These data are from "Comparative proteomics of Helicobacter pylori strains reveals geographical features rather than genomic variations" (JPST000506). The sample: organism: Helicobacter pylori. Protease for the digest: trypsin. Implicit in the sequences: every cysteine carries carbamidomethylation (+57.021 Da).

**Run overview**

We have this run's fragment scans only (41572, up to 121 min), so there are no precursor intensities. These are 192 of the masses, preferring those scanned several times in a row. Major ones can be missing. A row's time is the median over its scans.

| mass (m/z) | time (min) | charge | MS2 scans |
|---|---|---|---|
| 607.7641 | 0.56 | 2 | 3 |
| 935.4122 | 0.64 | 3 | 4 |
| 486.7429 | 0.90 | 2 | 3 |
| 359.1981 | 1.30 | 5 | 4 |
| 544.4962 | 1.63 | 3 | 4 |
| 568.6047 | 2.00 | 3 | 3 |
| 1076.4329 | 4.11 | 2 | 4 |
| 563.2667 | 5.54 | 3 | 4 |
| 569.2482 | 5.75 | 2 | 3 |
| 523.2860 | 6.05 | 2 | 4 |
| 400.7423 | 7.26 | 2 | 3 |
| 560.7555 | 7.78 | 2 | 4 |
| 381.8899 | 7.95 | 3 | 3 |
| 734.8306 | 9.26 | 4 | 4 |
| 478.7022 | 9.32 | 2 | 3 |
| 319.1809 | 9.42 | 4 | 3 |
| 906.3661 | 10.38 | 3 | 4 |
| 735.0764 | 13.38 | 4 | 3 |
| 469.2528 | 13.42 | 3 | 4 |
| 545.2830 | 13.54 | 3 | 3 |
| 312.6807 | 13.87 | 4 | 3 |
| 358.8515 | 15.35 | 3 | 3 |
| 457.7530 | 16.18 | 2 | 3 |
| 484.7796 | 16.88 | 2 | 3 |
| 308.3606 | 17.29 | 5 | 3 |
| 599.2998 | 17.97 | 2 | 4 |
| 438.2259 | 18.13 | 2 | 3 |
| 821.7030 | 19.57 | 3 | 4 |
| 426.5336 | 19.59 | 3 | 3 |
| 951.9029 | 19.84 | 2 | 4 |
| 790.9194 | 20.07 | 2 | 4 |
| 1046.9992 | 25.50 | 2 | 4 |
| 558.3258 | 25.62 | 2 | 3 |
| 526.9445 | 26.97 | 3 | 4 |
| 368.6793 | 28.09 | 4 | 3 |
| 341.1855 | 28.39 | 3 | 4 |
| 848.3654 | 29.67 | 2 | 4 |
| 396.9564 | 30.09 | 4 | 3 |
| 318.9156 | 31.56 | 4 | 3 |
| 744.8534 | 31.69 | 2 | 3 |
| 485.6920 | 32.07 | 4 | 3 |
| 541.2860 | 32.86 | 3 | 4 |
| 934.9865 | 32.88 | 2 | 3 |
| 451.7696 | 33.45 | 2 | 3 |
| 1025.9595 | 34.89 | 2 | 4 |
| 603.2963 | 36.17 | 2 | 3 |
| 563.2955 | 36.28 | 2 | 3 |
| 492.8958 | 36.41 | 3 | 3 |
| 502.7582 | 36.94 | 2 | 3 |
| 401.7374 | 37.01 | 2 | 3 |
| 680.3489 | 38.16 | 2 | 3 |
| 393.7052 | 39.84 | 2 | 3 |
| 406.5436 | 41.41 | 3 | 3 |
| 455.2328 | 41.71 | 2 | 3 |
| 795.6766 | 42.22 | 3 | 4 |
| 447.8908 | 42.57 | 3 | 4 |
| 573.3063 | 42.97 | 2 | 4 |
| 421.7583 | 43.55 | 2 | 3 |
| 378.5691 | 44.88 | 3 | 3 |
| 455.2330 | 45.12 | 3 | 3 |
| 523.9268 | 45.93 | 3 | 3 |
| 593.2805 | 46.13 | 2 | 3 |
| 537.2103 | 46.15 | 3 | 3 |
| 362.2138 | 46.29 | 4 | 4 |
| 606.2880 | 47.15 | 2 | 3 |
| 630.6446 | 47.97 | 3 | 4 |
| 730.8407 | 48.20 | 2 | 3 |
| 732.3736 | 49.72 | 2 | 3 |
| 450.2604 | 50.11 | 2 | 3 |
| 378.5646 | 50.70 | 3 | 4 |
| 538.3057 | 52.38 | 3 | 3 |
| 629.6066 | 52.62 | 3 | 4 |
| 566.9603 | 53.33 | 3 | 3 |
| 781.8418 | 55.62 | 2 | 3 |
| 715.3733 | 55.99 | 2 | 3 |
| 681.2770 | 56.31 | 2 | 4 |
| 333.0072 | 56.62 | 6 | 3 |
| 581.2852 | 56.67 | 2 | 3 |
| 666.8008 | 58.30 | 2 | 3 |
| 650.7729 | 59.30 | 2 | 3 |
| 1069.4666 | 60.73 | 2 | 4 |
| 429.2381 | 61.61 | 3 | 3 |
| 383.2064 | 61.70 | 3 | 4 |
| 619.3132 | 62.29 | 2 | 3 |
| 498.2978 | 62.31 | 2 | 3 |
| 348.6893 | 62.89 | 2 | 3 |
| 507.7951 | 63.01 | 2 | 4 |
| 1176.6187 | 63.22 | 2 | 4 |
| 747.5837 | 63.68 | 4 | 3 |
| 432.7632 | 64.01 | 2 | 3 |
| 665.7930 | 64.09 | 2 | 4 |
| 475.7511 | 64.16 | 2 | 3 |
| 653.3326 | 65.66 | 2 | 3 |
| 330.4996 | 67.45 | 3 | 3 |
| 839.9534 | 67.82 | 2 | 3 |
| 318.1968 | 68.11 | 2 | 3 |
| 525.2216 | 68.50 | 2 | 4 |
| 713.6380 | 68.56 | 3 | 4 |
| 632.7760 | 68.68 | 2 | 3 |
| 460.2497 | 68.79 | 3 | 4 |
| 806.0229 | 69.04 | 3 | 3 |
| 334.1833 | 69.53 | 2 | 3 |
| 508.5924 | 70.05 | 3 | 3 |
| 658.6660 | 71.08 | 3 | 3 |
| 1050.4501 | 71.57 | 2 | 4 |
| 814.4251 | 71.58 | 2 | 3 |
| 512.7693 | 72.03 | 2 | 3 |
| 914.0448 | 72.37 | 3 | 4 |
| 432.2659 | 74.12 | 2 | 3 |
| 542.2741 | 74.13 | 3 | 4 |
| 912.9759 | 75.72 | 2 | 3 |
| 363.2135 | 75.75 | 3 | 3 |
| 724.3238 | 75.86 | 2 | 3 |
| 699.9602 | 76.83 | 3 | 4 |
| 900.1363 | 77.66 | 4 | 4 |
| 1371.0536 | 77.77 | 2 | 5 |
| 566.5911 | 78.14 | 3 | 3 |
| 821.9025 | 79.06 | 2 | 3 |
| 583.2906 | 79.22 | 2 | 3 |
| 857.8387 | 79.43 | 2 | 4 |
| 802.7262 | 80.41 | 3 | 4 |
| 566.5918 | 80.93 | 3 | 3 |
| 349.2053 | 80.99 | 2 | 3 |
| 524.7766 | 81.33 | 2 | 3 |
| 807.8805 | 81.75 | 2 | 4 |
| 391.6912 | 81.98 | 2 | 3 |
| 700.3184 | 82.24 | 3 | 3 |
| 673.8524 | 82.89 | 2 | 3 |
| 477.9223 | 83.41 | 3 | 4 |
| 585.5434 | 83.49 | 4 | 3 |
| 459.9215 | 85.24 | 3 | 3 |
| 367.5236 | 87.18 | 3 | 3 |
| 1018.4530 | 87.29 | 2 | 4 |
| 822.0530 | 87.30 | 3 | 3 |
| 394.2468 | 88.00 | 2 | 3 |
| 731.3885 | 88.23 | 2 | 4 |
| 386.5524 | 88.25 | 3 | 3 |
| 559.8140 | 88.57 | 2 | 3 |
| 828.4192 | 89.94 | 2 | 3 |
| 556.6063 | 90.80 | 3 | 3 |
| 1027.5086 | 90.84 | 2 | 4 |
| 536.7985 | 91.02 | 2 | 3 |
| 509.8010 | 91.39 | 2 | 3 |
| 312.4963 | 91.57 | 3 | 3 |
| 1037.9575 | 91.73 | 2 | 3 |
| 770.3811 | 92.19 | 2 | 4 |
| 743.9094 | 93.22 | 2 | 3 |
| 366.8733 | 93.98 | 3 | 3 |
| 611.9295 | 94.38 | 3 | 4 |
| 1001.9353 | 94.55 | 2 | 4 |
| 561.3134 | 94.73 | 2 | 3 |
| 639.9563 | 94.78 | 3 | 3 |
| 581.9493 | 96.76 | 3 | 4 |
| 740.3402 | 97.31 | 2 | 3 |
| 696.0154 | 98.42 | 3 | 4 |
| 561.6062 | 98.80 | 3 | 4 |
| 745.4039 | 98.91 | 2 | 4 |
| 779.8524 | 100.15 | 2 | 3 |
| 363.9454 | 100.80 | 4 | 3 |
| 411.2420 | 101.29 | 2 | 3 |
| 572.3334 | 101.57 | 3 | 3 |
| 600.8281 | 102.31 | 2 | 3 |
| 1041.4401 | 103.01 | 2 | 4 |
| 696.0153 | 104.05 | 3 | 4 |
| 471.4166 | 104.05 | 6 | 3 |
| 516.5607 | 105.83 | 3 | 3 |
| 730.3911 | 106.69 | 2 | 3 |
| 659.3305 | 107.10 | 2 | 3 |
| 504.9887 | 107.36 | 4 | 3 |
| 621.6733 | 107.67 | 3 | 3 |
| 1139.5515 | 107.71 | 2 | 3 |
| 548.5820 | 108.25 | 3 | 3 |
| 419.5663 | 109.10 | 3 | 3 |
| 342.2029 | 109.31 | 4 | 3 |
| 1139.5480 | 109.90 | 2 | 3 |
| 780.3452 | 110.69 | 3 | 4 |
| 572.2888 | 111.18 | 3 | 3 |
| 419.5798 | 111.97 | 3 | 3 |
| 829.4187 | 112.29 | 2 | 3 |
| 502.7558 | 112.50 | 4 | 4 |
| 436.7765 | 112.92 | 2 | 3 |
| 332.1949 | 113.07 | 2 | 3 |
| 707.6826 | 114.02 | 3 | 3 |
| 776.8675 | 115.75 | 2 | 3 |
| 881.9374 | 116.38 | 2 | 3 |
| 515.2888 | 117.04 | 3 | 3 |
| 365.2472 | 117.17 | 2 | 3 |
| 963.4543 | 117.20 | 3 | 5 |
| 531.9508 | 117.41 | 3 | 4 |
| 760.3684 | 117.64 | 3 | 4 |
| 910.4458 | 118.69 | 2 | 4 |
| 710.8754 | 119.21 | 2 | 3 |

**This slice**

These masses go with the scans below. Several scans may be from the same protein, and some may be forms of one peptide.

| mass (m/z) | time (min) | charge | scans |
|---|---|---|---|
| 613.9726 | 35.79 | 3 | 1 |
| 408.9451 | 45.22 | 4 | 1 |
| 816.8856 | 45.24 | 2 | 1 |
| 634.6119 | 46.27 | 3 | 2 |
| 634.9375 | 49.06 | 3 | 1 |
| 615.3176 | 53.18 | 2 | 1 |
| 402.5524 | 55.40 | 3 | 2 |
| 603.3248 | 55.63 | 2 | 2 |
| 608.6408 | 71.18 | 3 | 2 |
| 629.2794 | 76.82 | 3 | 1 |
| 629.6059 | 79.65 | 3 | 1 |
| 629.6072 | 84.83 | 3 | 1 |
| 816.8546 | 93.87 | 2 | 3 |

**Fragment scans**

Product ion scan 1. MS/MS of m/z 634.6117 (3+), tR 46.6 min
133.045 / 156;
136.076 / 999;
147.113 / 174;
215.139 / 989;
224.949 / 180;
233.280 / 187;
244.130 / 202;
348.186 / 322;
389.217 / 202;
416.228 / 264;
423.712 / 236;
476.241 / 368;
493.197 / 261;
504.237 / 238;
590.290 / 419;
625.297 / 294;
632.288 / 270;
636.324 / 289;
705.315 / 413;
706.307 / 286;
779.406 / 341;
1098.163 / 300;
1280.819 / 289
What each peak is: y1 +K 147.113, y3 +NS 348.186, y5 +GA 476.241, y6 +N 590.290, y7 +D 705.315, b5 632.288, imm(C(cam)) 133.045, imm(Y) 136.076
ID: IYHAM(ox)LECYDNGANSK (high, 90%)
Protein: L-serine dehydratase (sdaA, P56072)

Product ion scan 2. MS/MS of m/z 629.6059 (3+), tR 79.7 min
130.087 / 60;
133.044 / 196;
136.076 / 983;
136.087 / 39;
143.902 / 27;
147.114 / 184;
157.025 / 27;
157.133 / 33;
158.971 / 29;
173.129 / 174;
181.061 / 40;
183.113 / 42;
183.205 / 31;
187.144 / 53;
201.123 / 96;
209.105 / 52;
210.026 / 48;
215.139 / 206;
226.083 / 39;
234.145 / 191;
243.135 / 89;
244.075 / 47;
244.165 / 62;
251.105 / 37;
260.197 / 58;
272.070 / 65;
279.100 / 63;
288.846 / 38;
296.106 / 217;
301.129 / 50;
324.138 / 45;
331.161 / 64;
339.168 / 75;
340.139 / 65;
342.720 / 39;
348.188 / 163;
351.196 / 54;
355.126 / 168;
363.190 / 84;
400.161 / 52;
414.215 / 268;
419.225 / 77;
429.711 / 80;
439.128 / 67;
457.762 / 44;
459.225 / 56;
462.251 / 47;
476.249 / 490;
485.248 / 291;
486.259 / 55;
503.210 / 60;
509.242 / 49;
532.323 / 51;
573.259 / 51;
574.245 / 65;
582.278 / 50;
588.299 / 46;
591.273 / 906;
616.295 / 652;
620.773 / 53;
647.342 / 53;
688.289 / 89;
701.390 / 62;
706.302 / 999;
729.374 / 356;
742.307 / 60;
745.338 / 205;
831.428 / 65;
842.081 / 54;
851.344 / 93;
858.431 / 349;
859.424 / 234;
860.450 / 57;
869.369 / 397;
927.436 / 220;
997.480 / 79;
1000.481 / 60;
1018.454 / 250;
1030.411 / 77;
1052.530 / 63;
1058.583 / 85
Against scan 1, the neutral mass is about 15.02 Da lighter. Shared peaks include that scan's y1, y3 and y5.
What each peak is: y1 +K 147.114, y2 +S 234.145, y3 +N 348.188, y4 +A 419.225, y5 +G 476.249, y6 +N(deam) 591.273, y7 +D 706.302, y8 +Y 869.369, b3 +IYH 414.215, b4 +A 485.248, b5 +M 616.295, b6 +L 729.374, b7 +E 858.431, b7²⁺ 429.711, b8 +C 1018.454, y1-NH3 130.087, y3-NH3 331.161, y5-NH3 459.225, y6-H2O 573.259, y6-NH3 574.245, y7-H2O 688.289, y8-H2O 851.344, a5 588.299, int. HA 209.105, int. LE-CO 215.139, int. LE 243.135, int. YD-CO 251.105, int. YD 279.100, int. YH 301.129, int. CYD 439.128, int. YHAM 503.210, imm(C(cam)) 133.044, imm(Y) 136.076
ID: IYHAMLECYDN(deam)GANSK (very high, 99%)
Protein: L-serine dehydratase (sdaA, P56072)

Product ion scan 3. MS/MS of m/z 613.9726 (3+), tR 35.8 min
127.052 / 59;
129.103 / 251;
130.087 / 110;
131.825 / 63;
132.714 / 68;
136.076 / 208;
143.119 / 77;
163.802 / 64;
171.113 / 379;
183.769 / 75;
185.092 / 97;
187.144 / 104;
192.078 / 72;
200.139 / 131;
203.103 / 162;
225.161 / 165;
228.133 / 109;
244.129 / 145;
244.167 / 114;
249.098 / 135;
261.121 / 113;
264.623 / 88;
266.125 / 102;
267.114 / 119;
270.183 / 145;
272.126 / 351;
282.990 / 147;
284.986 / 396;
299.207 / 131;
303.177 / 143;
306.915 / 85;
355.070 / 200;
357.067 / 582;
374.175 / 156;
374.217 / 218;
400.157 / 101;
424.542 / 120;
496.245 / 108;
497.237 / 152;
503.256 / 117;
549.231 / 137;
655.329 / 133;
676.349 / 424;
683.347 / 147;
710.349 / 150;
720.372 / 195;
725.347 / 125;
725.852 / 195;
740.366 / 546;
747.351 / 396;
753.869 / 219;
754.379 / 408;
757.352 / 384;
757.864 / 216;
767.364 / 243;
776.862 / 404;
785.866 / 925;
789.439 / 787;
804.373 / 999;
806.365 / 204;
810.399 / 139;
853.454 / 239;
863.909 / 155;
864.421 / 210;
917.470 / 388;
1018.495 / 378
What each peak is: y3 +GAR 303.177, y4 +A 374.217, y5 +E 503.256, y7 +PM(ox) 747.351, y7²⁺ 374.175, y8 +G 804.373, y10 +TI 1018.495, y15²⁺ 757.352, y16²⁺ +G 785.866, y18²⁺ +GV 863.909, b2 +IG 171.113, b3 +V 270.183, y7-CH4SO 683.347, y8-CH4SO 740.366, y9-CH4SO 853.454, y16-CH4SO²⁺ 753.869, y16-H2O²⁺ 776.862, a2 143.119, int. PSS 272.126
ID: IGVGPSSSHTIGPM(ox)EAGAR (very high, 99%)
Protein: L-serine dehydratase (sdaA, P56072)

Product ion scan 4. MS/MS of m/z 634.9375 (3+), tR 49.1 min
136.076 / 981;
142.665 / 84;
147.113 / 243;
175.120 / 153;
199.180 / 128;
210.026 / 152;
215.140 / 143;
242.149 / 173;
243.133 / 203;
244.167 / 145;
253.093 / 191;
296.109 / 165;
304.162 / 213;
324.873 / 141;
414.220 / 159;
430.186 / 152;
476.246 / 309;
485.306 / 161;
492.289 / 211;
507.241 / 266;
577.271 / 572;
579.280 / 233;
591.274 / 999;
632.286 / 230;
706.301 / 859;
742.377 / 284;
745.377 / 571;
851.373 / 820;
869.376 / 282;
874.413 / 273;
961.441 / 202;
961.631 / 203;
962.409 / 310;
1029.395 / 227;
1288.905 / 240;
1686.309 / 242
Relative to scan 1, the neutral mass is about 0.98 Da heavier. Recurring here: that scan's b5, y1 and y5. Shifted by that mass: scan 1's y6 to 591.274, y7 to 706.301.
What each peak is: y1 +K 147.113, y5 476.246, y6 +N(deam) 591.274, y7 +D 706.301, y9 +CY 1029.395, b3 +IYH 414.220, b4²⁺ +A 243.133, b5 +M(ox) 632.286, b6 +L 745.377, b7 +E 874.413, imm(Y) 136.076
ID: IYHAM(ox)LECYDN(deam)GANSK (very high, 98%)
Protein: L-serine dehydratase (sdaA, P56072)

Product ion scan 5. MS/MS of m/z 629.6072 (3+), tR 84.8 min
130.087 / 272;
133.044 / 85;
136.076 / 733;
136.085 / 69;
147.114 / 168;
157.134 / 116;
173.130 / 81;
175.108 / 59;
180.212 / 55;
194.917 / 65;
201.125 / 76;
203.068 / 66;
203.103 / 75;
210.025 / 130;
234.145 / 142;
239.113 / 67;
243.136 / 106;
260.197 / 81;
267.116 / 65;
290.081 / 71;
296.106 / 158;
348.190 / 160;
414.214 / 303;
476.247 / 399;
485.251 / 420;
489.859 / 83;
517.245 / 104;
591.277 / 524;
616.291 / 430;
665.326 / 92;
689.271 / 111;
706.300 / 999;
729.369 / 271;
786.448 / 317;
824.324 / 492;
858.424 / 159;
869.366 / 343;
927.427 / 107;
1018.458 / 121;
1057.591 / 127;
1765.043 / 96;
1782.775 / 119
The same precursor as scan 2, but 5 min later. Recurring here: that scan's b8, y1, y2, y3, y5, y6, y7 and y8.
What each peak is: y1 +K 147.114, y2 +S 234.145, y3 +N 348.190, y5 +GA 476.247, y6 +N(deam) 591.277, y7 +D 706.300, y8 +Y 869.366, b3 +IYH 414.214, b4 +A 485.251, b5 +M 616.291, b6 +L 729.369, b7 +E 858.424, b8 +C 1018.458, y1-NH3 130.087, y7-NH3 689.271, int. LE 243.136, int. EC 290.081, imm(C(cam)) 133.044, imm(Y) 136.076
ID: IYHAMLECYDN(deam)GANSK (very high, 99%)
Protein: L-serine dehydratase (sdaA, P56072)

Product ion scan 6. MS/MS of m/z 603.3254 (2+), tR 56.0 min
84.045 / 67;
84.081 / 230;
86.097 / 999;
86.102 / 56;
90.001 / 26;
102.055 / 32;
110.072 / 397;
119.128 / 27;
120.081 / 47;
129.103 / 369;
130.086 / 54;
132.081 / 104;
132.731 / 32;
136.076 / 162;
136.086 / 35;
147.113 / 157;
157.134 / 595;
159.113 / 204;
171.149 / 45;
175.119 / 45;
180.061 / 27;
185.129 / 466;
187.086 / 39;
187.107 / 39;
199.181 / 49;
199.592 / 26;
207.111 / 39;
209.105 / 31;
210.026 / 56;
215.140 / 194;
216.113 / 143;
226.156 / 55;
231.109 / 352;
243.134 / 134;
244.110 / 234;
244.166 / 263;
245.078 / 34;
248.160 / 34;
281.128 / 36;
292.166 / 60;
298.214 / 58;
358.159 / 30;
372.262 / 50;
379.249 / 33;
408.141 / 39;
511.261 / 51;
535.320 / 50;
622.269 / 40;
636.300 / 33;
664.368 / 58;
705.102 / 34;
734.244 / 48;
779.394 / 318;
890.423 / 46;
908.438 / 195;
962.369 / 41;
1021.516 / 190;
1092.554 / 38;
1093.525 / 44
What each peak is: y1 +K 147.113, y2 +P 244.166, y3 +K 372.262, y4 +Y 535.320, y5 +E 664.368, y6 +D 779.394, y7 +E 908.438, y8 +L 1021.516, y8²⁺ 511.261, y9 +A 1092.554, b2 +LA 185.129, b3 +L 298.214, y1-H2O 129.103, y1-NH3 130.086, y2-H2O 226.156, y7-H2O 890.423, a2 157.134, int. LE-CO 215.140, int. LE 243.134, int. ED 245.078, int. YK 292.166, int. LED 358.159, int. DEY 408.141, imm(E-H2O) 84.045, imm(K-NH3) 84.081, imm(L/I) 86.097, imm(E) 102.055, imm(Y) 136.076
ID: LALEDEYKPK (very high, 99%)
Protein: L-serine dehydratase (sdaA, P56072)

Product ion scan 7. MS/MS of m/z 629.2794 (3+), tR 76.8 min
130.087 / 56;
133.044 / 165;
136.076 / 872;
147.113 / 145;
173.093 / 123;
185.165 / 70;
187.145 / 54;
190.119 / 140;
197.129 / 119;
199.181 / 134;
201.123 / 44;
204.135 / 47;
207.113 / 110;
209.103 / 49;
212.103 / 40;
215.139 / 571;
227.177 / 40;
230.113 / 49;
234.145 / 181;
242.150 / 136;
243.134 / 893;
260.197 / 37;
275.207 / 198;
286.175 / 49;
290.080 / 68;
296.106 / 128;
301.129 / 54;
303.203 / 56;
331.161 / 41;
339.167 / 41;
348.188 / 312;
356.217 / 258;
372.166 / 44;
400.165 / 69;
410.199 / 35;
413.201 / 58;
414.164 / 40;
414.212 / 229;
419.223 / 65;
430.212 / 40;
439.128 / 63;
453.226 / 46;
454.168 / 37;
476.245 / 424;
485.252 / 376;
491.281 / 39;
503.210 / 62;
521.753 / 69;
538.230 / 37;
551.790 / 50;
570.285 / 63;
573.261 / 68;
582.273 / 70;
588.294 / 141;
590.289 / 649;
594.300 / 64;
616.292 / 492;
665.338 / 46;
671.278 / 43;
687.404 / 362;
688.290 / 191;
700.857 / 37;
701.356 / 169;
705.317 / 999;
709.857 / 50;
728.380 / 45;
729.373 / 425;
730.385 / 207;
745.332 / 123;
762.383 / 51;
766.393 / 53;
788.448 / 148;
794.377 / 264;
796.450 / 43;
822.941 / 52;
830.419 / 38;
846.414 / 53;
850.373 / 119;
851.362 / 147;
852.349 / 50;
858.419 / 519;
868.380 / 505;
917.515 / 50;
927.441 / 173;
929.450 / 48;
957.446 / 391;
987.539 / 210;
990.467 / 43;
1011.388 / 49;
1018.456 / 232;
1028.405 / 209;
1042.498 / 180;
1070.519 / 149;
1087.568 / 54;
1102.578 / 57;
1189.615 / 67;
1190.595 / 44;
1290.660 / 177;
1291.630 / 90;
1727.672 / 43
Relative to scan 2, this peptide measures about 0.98 Da lighter. Recurring here: scan 2's b6, b7, b8, y1, y2, y3, y4 and y5. Moved by the same mass: scan 2's y6 to 590.289, y7 to 705.317, y8 to 868.380.
What each peak is: y1 +K 147.113, y2 +S 234.145, y3 +N 348.188, y4 +A 419.223, y5 +G 476.245, y6 +N 590.289, y7 +D 705.317, y8 +Y 868.380, y9 +C 1028.405, b3 +IYH 414.212, b4 +A 485.252, b5 +M 616.292, b6 +L 729.373, b7 +E 858.419, b8 +C 1018.456, y1-NH3 130.087, y3-NH3 331.161, y5-NH3²⁺ 230.113, y6-NH3 573.261, y7-NH3 688.290, y8-H2O 850.373, y8-NH3 851.362, y9-NH3 1011.388, a5 588.294, a7 830.419, int. HA 209.103, int. LE-CO 215.139, int. LE 243.134, int. EC 290.080, int. YH 301.129, int. YHA 372.166, int. CYD 439.128, int. HAML 453.226, int. YHAM 503.210, imm(C(cam)) 133.044, imm(Y) 136.076
ID: IYHAMLECYDNGANSK (very high, 99%)
Protein: L-serine dehydratase (sdaA, P56072)

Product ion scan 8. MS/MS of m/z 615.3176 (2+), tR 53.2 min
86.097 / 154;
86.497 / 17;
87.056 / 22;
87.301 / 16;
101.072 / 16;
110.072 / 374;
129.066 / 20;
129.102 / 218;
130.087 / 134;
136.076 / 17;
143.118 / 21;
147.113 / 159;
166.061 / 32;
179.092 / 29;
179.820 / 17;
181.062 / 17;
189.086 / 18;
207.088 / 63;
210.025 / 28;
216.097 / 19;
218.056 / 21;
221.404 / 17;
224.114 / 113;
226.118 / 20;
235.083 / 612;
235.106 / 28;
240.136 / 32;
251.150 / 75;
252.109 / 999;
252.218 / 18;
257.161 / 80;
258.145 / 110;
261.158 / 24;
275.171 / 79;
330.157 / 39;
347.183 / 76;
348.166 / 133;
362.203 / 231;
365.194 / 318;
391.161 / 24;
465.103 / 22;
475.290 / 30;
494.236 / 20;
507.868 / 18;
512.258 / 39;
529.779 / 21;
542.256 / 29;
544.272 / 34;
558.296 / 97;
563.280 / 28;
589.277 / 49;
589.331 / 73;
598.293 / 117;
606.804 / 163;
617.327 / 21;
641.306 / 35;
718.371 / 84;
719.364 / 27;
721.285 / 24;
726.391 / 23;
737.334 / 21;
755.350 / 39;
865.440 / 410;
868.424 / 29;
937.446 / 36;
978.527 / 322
What each peak is: y1 +K 147.113, y2 +Q 275.171, y3 +S 362.203, y4 +L 475.290, y5 +N 589.331, y6 +E 718.371, y7 +F 865.440, y8 +L 978.527, y9²⁺ +H 558.296, b2 +NH 252.109, b3 +L 365.194, b4 +F 512.258, b5 +E 641.306, b6 +N 755.350, b7 +L 868.424, y1-H2O 129.102, y1-NH3 130.087, y2-H2O 257.161, y2-NH3 258.145, b2-NH3 235.083, b3-H2O 347.183, b3-NH3 348.166, b6-H2O 737.334, b8-H2O 937.446, a1 87.056, a2 224.114, p-NH3²⁺ 606.804, int. SQ 216.097, int. HL 251.150, int. LF 261.158, int. FEN 391.161, imm(L/I) 86.097, imm(Q) 101.072, imm(H) 110.072
ID: NHLFENLSQK (very high, 99%)
Protein: L-serine dehydratase (sdaA, P56072)

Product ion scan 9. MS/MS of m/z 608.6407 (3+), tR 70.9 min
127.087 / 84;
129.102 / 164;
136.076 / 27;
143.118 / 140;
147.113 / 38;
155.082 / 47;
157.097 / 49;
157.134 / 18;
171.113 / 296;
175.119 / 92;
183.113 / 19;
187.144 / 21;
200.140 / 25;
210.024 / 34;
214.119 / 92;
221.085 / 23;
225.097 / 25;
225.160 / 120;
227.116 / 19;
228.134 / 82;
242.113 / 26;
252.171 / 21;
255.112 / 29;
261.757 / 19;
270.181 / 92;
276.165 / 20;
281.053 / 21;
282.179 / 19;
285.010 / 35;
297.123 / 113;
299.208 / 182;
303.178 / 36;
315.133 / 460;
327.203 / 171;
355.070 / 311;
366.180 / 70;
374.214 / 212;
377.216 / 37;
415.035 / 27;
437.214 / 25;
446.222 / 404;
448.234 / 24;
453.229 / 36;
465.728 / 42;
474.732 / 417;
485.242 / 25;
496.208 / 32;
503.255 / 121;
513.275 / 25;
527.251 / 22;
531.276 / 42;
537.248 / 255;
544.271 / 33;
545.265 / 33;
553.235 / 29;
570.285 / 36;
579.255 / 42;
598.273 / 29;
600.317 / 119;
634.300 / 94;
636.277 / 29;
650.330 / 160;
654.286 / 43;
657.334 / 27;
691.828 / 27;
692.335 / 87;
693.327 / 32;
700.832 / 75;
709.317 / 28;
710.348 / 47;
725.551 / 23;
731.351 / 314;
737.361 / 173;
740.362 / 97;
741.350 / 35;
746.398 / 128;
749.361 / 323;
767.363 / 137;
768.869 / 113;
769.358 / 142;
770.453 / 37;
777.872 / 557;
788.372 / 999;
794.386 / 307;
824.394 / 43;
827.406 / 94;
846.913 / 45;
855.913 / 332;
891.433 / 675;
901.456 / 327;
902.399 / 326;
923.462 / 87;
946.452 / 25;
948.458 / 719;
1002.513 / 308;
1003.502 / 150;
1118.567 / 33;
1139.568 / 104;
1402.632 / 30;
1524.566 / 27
Relative to scan 3, the neutral mass is about 16.00 Da lighter. The peaks in common include scan 3's b2, b3, y3, y4 and y5. Moved by the same mass, divided by the ion's charge: that scan's y7 to 731.351, y7²⁺ to 366.180, y8 to 788.372, y10 to 1002.513, y15²⁺ to 749.361.
What each peak is: y1 +R 175.119, y3 +GA 303.178, y4 +A 374.214, y5 +E 503.255, y6 +M 634.300, y7 +P 731.351, y7²⁺ 366.180, y8 +G 788.372, y9 +I 901.456, y10 +T 1002.513, y11 +H 1139.568, y11²⁺ 570.285, y14²⁺ +SSS 700.832, y15²⁺ +P 749.361, y16²⁺ +G 777.872, y17²⁺ +V 827.406, y18²⁺ +G 855.913, b2 +IG 171.113, b3 +V 270.181, b4 +G 327.203, b10 923.462, y5-H2O 485.242, y14-H2O²⁺ 691.828, y15-H2O²⁺ 740.362, y16-H2O²⁺ 768.869, y16-NH3²⁺ 769.358, y18-H2O²⁺ 846.913, b3-H2O 252.171, b10-H2O²⁺ 453.229, a2 143.118, a4 299.208, int. GP-CO 127.087, int. GP 155.082, int. GVG 214.119, int. SH 225.097, int. GPS 242.113
ID: IGVGPSSSHTIGPMEAGAR (very high, 99%)
Protein: L-serine dehydratase (sdaA, P56072)
Further peaks fit a co-eluting peptide: VGIGPGSICTTR, charge 2, m/z 609.32; its peaks: b2 157.097, y2 276.165, y3 377.216, y4 537.248, y5 650.330, y6 737.361, y7 794.386, y8 891.433, y9 948.458, y11 1118.567

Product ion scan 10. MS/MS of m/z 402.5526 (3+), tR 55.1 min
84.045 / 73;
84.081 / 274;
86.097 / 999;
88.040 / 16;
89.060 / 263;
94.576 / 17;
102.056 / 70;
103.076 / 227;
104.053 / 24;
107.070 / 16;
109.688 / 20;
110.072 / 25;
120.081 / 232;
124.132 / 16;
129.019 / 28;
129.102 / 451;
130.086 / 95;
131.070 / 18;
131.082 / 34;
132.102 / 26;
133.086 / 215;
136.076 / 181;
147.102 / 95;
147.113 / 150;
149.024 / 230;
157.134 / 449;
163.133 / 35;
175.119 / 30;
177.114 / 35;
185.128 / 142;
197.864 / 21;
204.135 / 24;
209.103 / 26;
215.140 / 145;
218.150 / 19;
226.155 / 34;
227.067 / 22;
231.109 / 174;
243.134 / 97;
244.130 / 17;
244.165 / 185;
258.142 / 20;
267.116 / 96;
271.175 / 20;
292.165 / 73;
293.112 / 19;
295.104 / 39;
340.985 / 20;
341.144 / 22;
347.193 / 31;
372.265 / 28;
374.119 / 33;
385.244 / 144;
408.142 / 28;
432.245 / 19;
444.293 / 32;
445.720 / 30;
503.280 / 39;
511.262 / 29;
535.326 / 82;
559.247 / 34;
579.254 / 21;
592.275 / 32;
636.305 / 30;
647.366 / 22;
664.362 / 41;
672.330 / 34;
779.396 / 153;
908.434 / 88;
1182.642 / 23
The same neutral mass as scan 6, at another charge. The peaks in common include scan 6's y1, y2, y3, y4, y5, y6, y7 and y8²⁺.
What each peak is: y1 +K 147.113, y2 +P 244.165, y3 +K 372.265, y4 +Y 535.326, y5 +E 664.362, y6 +D 779.396, y7 +E 908.434, y8²⁺ +L 511.262, b2 +LA 185.128, y1-H2O 129.102, y1-NH3 130.086, y2-H2O 226.155, y7-H2O²⁺ 445.720, a2 157.134, int. LE-CO 215.140, int. LE 243.134, int. YK 292.165, int. EY 293.112, int. EDE 374.119, int. DEY 408.142, imm(E-H2O) 84.045, imm(K-NH3) 84.081, imm(L/I) 86.097, imm(D) 88.040, imm(E) 102.056, imm(Y) 136.076
ID: LALEDEYKPK (very high, 99%)
Protein: L-serine dehydratase (sdaA, P56072)

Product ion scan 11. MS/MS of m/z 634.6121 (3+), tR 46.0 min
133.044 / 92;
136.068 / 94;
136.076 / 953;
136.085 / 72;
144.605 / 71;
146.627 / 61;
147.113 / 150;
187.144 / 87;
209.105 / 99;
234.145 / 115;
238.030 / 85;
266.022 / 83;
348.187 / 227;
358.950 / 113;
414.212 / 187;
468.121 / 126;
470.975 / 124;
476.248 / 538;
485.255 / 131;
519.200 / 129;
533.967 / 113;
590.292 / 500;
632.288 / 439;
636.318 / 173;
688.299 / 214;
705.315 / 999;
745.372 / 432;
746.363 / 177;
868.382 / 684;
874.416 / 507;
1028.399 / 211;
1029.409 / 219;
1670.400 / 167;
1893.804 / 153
Same precursor as scan 1. Recurring here: scan 1's b5, y1, y3, y5, y6 and y7.
What each peak is: y1 +K 147.113, y2 +S 234.145, y3 +N 348.187, y5 +GA 476.248, y6 +N 590.292, y7 +D 705.315, y8 +Y 868.382, y9 +C 1028.399, b3 +IYH 414.212, b4 +A 485.255, b5 +M(ox) 632.288, b6 +L 745.372, b7 +E 874.416, y7-NH3 688.299, int. HA 209.105, int. YHAM(ox) 519.200, imm(C(cam)) 133.044, imm(Y) 136.076, y9 13C 1029.409
ID: IYHAM(ox)LECYDNGANSK (very high, 99%)
Protein: L-serine dehydratase (sdaA, P56072)

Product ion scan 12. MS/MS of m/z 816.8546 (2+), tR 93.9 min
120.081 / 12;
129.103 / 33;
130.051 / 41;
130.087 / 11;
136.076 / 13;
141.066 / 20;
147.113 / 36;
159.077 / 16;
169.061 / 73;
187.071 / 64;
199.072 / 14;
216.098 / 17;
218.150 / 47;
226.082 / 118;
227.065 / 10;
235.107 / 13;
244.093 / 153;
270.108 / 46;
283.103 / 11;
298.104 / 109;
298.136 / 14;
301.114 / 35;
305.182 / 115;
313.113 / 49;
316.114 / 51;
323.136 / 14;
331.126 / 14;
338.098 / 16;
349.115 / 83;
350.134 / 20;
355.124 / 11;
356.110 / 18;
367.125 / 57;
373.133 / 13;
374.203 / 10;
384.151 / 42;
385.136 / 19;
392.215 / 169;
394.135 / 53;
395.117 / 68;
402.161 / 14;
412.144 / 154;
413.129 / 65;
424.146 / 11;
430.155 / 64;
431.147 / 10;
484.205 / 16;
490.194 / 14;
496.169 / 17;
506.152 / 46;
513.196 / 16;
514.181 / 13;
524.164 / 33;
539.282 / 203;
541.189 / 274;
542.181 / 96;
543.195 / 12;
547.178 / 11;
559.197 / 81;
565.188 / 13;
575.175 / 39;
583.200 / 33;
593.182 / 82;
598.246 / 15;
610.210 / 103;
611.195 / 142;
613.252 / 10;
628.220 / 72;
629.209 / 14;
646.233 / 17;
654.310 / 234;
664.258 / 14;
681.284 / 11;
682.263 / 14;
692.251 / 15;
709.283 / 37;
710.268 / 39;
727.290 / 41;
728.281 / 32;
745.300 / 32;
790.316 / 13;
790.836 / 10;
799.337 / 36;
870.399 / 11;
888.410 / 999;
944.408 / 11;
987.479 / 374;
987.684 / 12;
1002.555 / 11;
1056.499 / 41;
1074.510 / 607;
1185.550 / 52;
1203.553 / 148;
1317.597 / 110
What each peak is: y1 +K 147.113, y2 +A 218.150, y3 +S 305.182, y4 +S 392.215, y5 +F 539.282, y6 +D 654.310, y8 +AY 888.410, y9 +V 987.479, y10 +S 1074.510, y11 +E 1203.553, y12 +N 1317.597, b2 +EG 187.071, b3 +E 316.114, b4 +N 430.155, b5 +E 559.197, b6 +S 646.233, b7 +V 745.300, y1-H2O 129.103, y1-NH3 130.087, y4-H2O 374.203, y8-H2O 870.399, y10-H2O 1056.499, y11-H2O 1185.550, b2-H2O 169.061, b3-H2O 298.104, b4-H2O 412.144, b4-NH3 413.129, b5-H2O 541.189, b6-H2O 628.220, b6-NH3 629.209, b7-H2O 727.290, b7-NH3 728.281, a2 159.077, a4 402.161, int. EN-CO 216.098, int. EN-H2O 226.082, int. AY 235.107, int. EN 244.093, int. GEN-H2O 283.103, int. GEN 301.114, int. NES-H2O 313.113, int. NES 331.126, int. AYD 350.134, int. ENE-H2O 355.124, int. ENE 373.133, int. YDFS 513.196, imm(F) 120.081, imm(Y) 136.076
ID: EGENESVAYDFSSAK (very high, 99%)
Protein: a variant or close relative of L-serine dehydratase (sdaA, P56072)

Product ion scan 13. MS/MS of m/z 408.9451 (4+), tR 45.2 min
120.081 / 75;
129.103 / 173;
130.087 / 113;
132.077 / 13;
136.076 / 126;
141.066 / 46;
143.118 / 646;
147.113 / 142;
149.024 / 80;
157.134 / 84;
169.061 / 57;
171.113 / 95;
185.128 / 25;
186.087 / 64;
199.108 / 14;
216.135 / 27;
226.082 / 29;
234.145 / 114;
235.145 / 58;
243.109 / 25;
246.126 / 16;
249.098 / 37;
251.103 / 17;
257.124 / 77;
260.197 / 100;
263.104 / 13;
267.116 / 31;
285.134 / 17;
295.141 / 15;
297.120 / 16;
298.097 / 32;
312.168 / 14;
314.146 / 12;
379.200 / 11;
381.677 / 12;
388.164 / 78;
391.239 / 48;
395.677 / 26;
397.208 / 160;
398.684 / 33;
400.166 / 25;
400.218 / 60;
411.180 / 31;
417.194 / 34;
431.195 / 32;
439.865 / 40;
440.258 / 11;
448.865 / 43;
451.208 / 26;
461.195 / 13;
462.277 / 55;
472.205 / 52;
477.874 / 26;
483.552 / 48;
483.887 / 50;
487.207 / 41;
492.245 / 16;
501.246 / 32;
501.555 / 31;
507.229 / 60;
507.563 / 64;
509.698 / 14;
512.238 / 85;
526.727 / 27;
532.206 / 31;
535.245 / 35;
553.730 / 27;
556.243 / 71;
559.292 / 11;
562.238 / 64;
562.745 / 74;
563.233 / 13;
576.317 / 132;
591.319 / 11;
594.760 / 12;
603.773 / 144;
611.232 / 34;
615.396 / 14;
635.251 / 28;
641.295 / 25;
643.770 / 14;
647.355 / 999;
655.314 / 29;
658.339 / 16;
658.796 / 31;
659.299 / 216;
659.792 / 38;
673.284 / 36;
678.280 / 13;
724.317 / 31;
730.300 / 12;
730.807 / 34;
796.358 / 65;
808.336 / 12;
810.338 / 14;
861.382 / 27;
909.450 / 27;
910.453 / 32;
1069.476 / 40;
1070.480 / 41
What each peak is: y1 +K 147.113, y2 +S 234.145, y3 +Y 397.208, y3²⁺ 199.108, y4 +D 512.238, y5 +F 659.299, y6 +H 796.358, y6²⁺ 398.684, y7 +I 909.450, y8 +C 1069.476, y8²⁺ 535.245, y9²⁺ +H 603.773, y11³⁺ +NQ 483.552, y12³⁺ +A 507.229, b2 +LA 185.128, b6 724.317, y1-H2O 129.103, y1-NH3 130.087, y2-H2O 216.135, y3-H2O 379.200, y5-H2O 641.295, y8-NH3²⁺ 526.727, y9-H2O²⁺ 594.760, y10-H2O²⁺ 658.796, a2 157.134, int. ANQ 314.146, int. HCI 411.180, int. ANQH 451.208, imm(F) 120.081, imm(Y) 136.076, y11³⁺ 13C 483.887, y12³⁺ 13C 507.563, y7 13C 910.453, y8 13C 1070.480
ID: LANQHCIHFDYSK (very high, 99%)
Protein: a variant or close relative of L-serine dehydratase (sdaA, P56072)
Further peaks fit a co-eluting peptide: GIANAMLK, charge 2, m/z 409.23; its peaks: b2 171.113, y2 260.197, y3 391.239, y4 462.277, y5 576.317, y6 647.355

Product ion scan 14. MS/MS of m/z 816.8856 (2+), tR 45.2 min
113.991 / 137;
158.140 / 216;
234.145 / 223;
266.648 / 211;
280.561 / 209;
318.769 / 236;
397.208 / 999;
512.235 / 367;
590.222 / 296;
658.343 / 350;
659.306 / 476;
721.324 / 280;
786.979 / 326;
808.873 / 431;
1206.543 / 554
The same neutral mass as scan 13, in a different charge state and at about the same time. The peaks in common include scan 13's y2, y3, y4 and y5.
What each peak is: y2 +SK 234.145, y3 +Y 397.208, y4 +D 512.235, y5 +F 659.306, y9 1206.543
ID: LANQHCIHFDYSK (high, 90%)
Protein: a variant or close relative of L-serine dehydratase (sdaA, P56072)

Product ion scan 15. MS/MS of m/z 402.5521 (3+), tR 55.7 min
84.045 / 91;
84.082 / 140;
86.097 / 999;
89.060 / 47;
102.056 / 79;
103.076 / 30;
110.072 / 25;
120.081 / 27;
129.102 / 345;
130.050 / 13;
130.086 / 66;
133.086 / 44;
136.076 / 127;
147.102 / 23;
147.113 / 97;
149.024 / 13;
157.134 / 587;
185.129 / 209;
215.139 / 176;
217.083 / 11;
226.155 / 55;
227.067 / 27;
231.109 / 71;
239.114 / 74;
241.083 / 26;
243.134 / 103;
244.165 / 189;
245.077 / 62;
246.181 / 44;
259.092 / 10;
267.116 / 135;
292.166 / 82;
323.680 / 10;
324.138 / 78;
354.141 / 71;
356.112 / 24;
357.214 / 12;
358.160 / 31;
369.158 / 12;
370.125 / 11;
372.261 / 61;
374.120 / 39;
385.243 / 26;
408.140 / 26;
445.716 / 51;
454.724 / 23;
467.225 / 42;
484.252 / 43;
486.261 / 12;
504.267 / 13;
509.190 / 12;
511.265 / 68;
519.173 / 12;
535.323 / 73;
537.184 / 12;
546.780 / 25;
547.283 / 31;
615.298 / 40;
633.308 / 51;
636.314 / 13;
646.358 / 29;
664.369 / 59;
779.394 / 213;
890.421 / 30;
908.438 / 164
The same precursor as scan 10. Shared peaks include that scan's y1, y2, y3, y4, y5, y6, y7 and y8²⁺.
What each peak is: y1 +K 147.113, y2 +P 244.165, y3 +K 372.261, y4 +Y 535.323, y5 +E 664.369, y6 +D 779.394, y7 +E 908.438, y7²⁺ 454.724, y8²⁺ +L 511.265, y9²⁺ +A 546.780, b2 +LA 185.129, y1-H2O 129.102, y1-NH3 130.086, y2-H2O 226.155, y5-H2O 646.358, y5-H2O²⁺ 323.680, y7-H2O 890.421, y7-H2O²⁺ 445.716, a2 157.134, int. LE-CO 215.139, int. ED-CO 217.083, int. ED-H2O 227.067, int. LE 243.134, int. ED 245.077, int. YK 292.166, int. EDE-H2O 356.112, int. LED 358.160, int. EDE 374.120, int. DEY 408.140, int. EDEY 537.184, imm(E-H2O) 84.045, imm(K-NH3) 84.082, imm(L/I) 86.097, imm(E) 102.056, imm(Y) 136.076, y9²⁺ 13C 547.283
ID: LALEDEYKPK (very high, 99%)
Protein: L-serine dehydratase (sdaA, P56072)

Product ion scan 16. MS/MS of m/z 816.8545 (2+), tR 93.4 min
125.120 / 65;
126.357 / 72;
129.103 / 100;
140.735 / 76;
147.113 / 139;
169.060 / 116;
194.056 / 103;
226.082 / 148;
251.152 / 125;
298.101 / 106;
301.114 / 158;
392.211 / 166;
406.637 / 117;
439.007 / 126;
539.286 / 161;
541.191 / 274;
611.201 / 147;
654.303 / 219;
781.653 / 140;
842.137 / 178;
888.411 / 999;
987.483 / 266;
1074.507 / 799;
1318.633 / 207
The same precursor as scan 12. Shared peaks include that scan's y1, y4, y5, y6, y8, y9 and y10.
What each peak is: y1 +K 147.113, y4 +SSA 392.211, y5 +F 539.286, y6 +D 654.303, y8 +AY 888.411, y9 +V 987.483, y10 +S 1074.507, y1-H2O 129.103, b2-H2O 169.060, b3-H2O 298.101, b5-H2O 541.191, int. GEN 301.114
ID: EGENESVAYDFSSAK (very high, 99%)
Protein: a variant or close relative of L-serine dehydratase (sdaA, P56072)

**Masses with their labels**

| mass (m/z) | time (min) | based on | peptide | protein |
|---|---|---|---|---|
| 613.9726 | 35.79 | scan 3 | IGVGPSSSHTIGPM(ox)EAGAR | sdaA |
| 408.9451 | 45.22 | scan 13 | LANQHCIHFDYSK | a variant or close relative of sdaA |
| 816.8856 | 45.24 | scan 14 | LANQHCIHFDYSK | a variant or close relative of sdaA |
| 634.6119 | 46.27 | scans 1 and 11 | IYHAM(ox)LECYDNGANSK | sdaA |
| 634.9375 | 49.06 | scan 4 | IYHAM(ox)LECYDN(deam)GANSK | sdaA |
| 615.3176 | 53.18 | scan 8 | NHLFENLSQK | sdaA |
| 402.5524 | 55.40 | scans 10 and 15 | LALEDEYKPK | sdaA |
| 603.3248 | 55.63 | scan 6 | LALEDEYKPK | sdaA |
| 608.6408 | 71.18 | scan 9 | IGVGPSSSHTIGPMEAGAR | sdaA |
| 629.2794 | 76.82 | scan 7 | IYHAMLECYDNGANSK | sdaA |
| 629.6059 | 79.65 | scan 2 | IYHAMLECYDN(deam)GANSK | sdaA |
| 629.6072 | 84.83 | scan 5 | IYHAMLECYDN(deam)GANSK | sdaA |
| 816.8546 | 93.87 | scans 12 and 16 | EGENESVAYDFSSAK | a variant or close relative of sdaA |

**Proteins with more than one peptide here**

- Scans 1, 2, 3, 4, 5, 6, 7, 8, 9, 10, 11, 12, 13, 14, 15 and 16: 6 peptides of L-serine dehydratase (sdaA, P56072) or of its close relatives.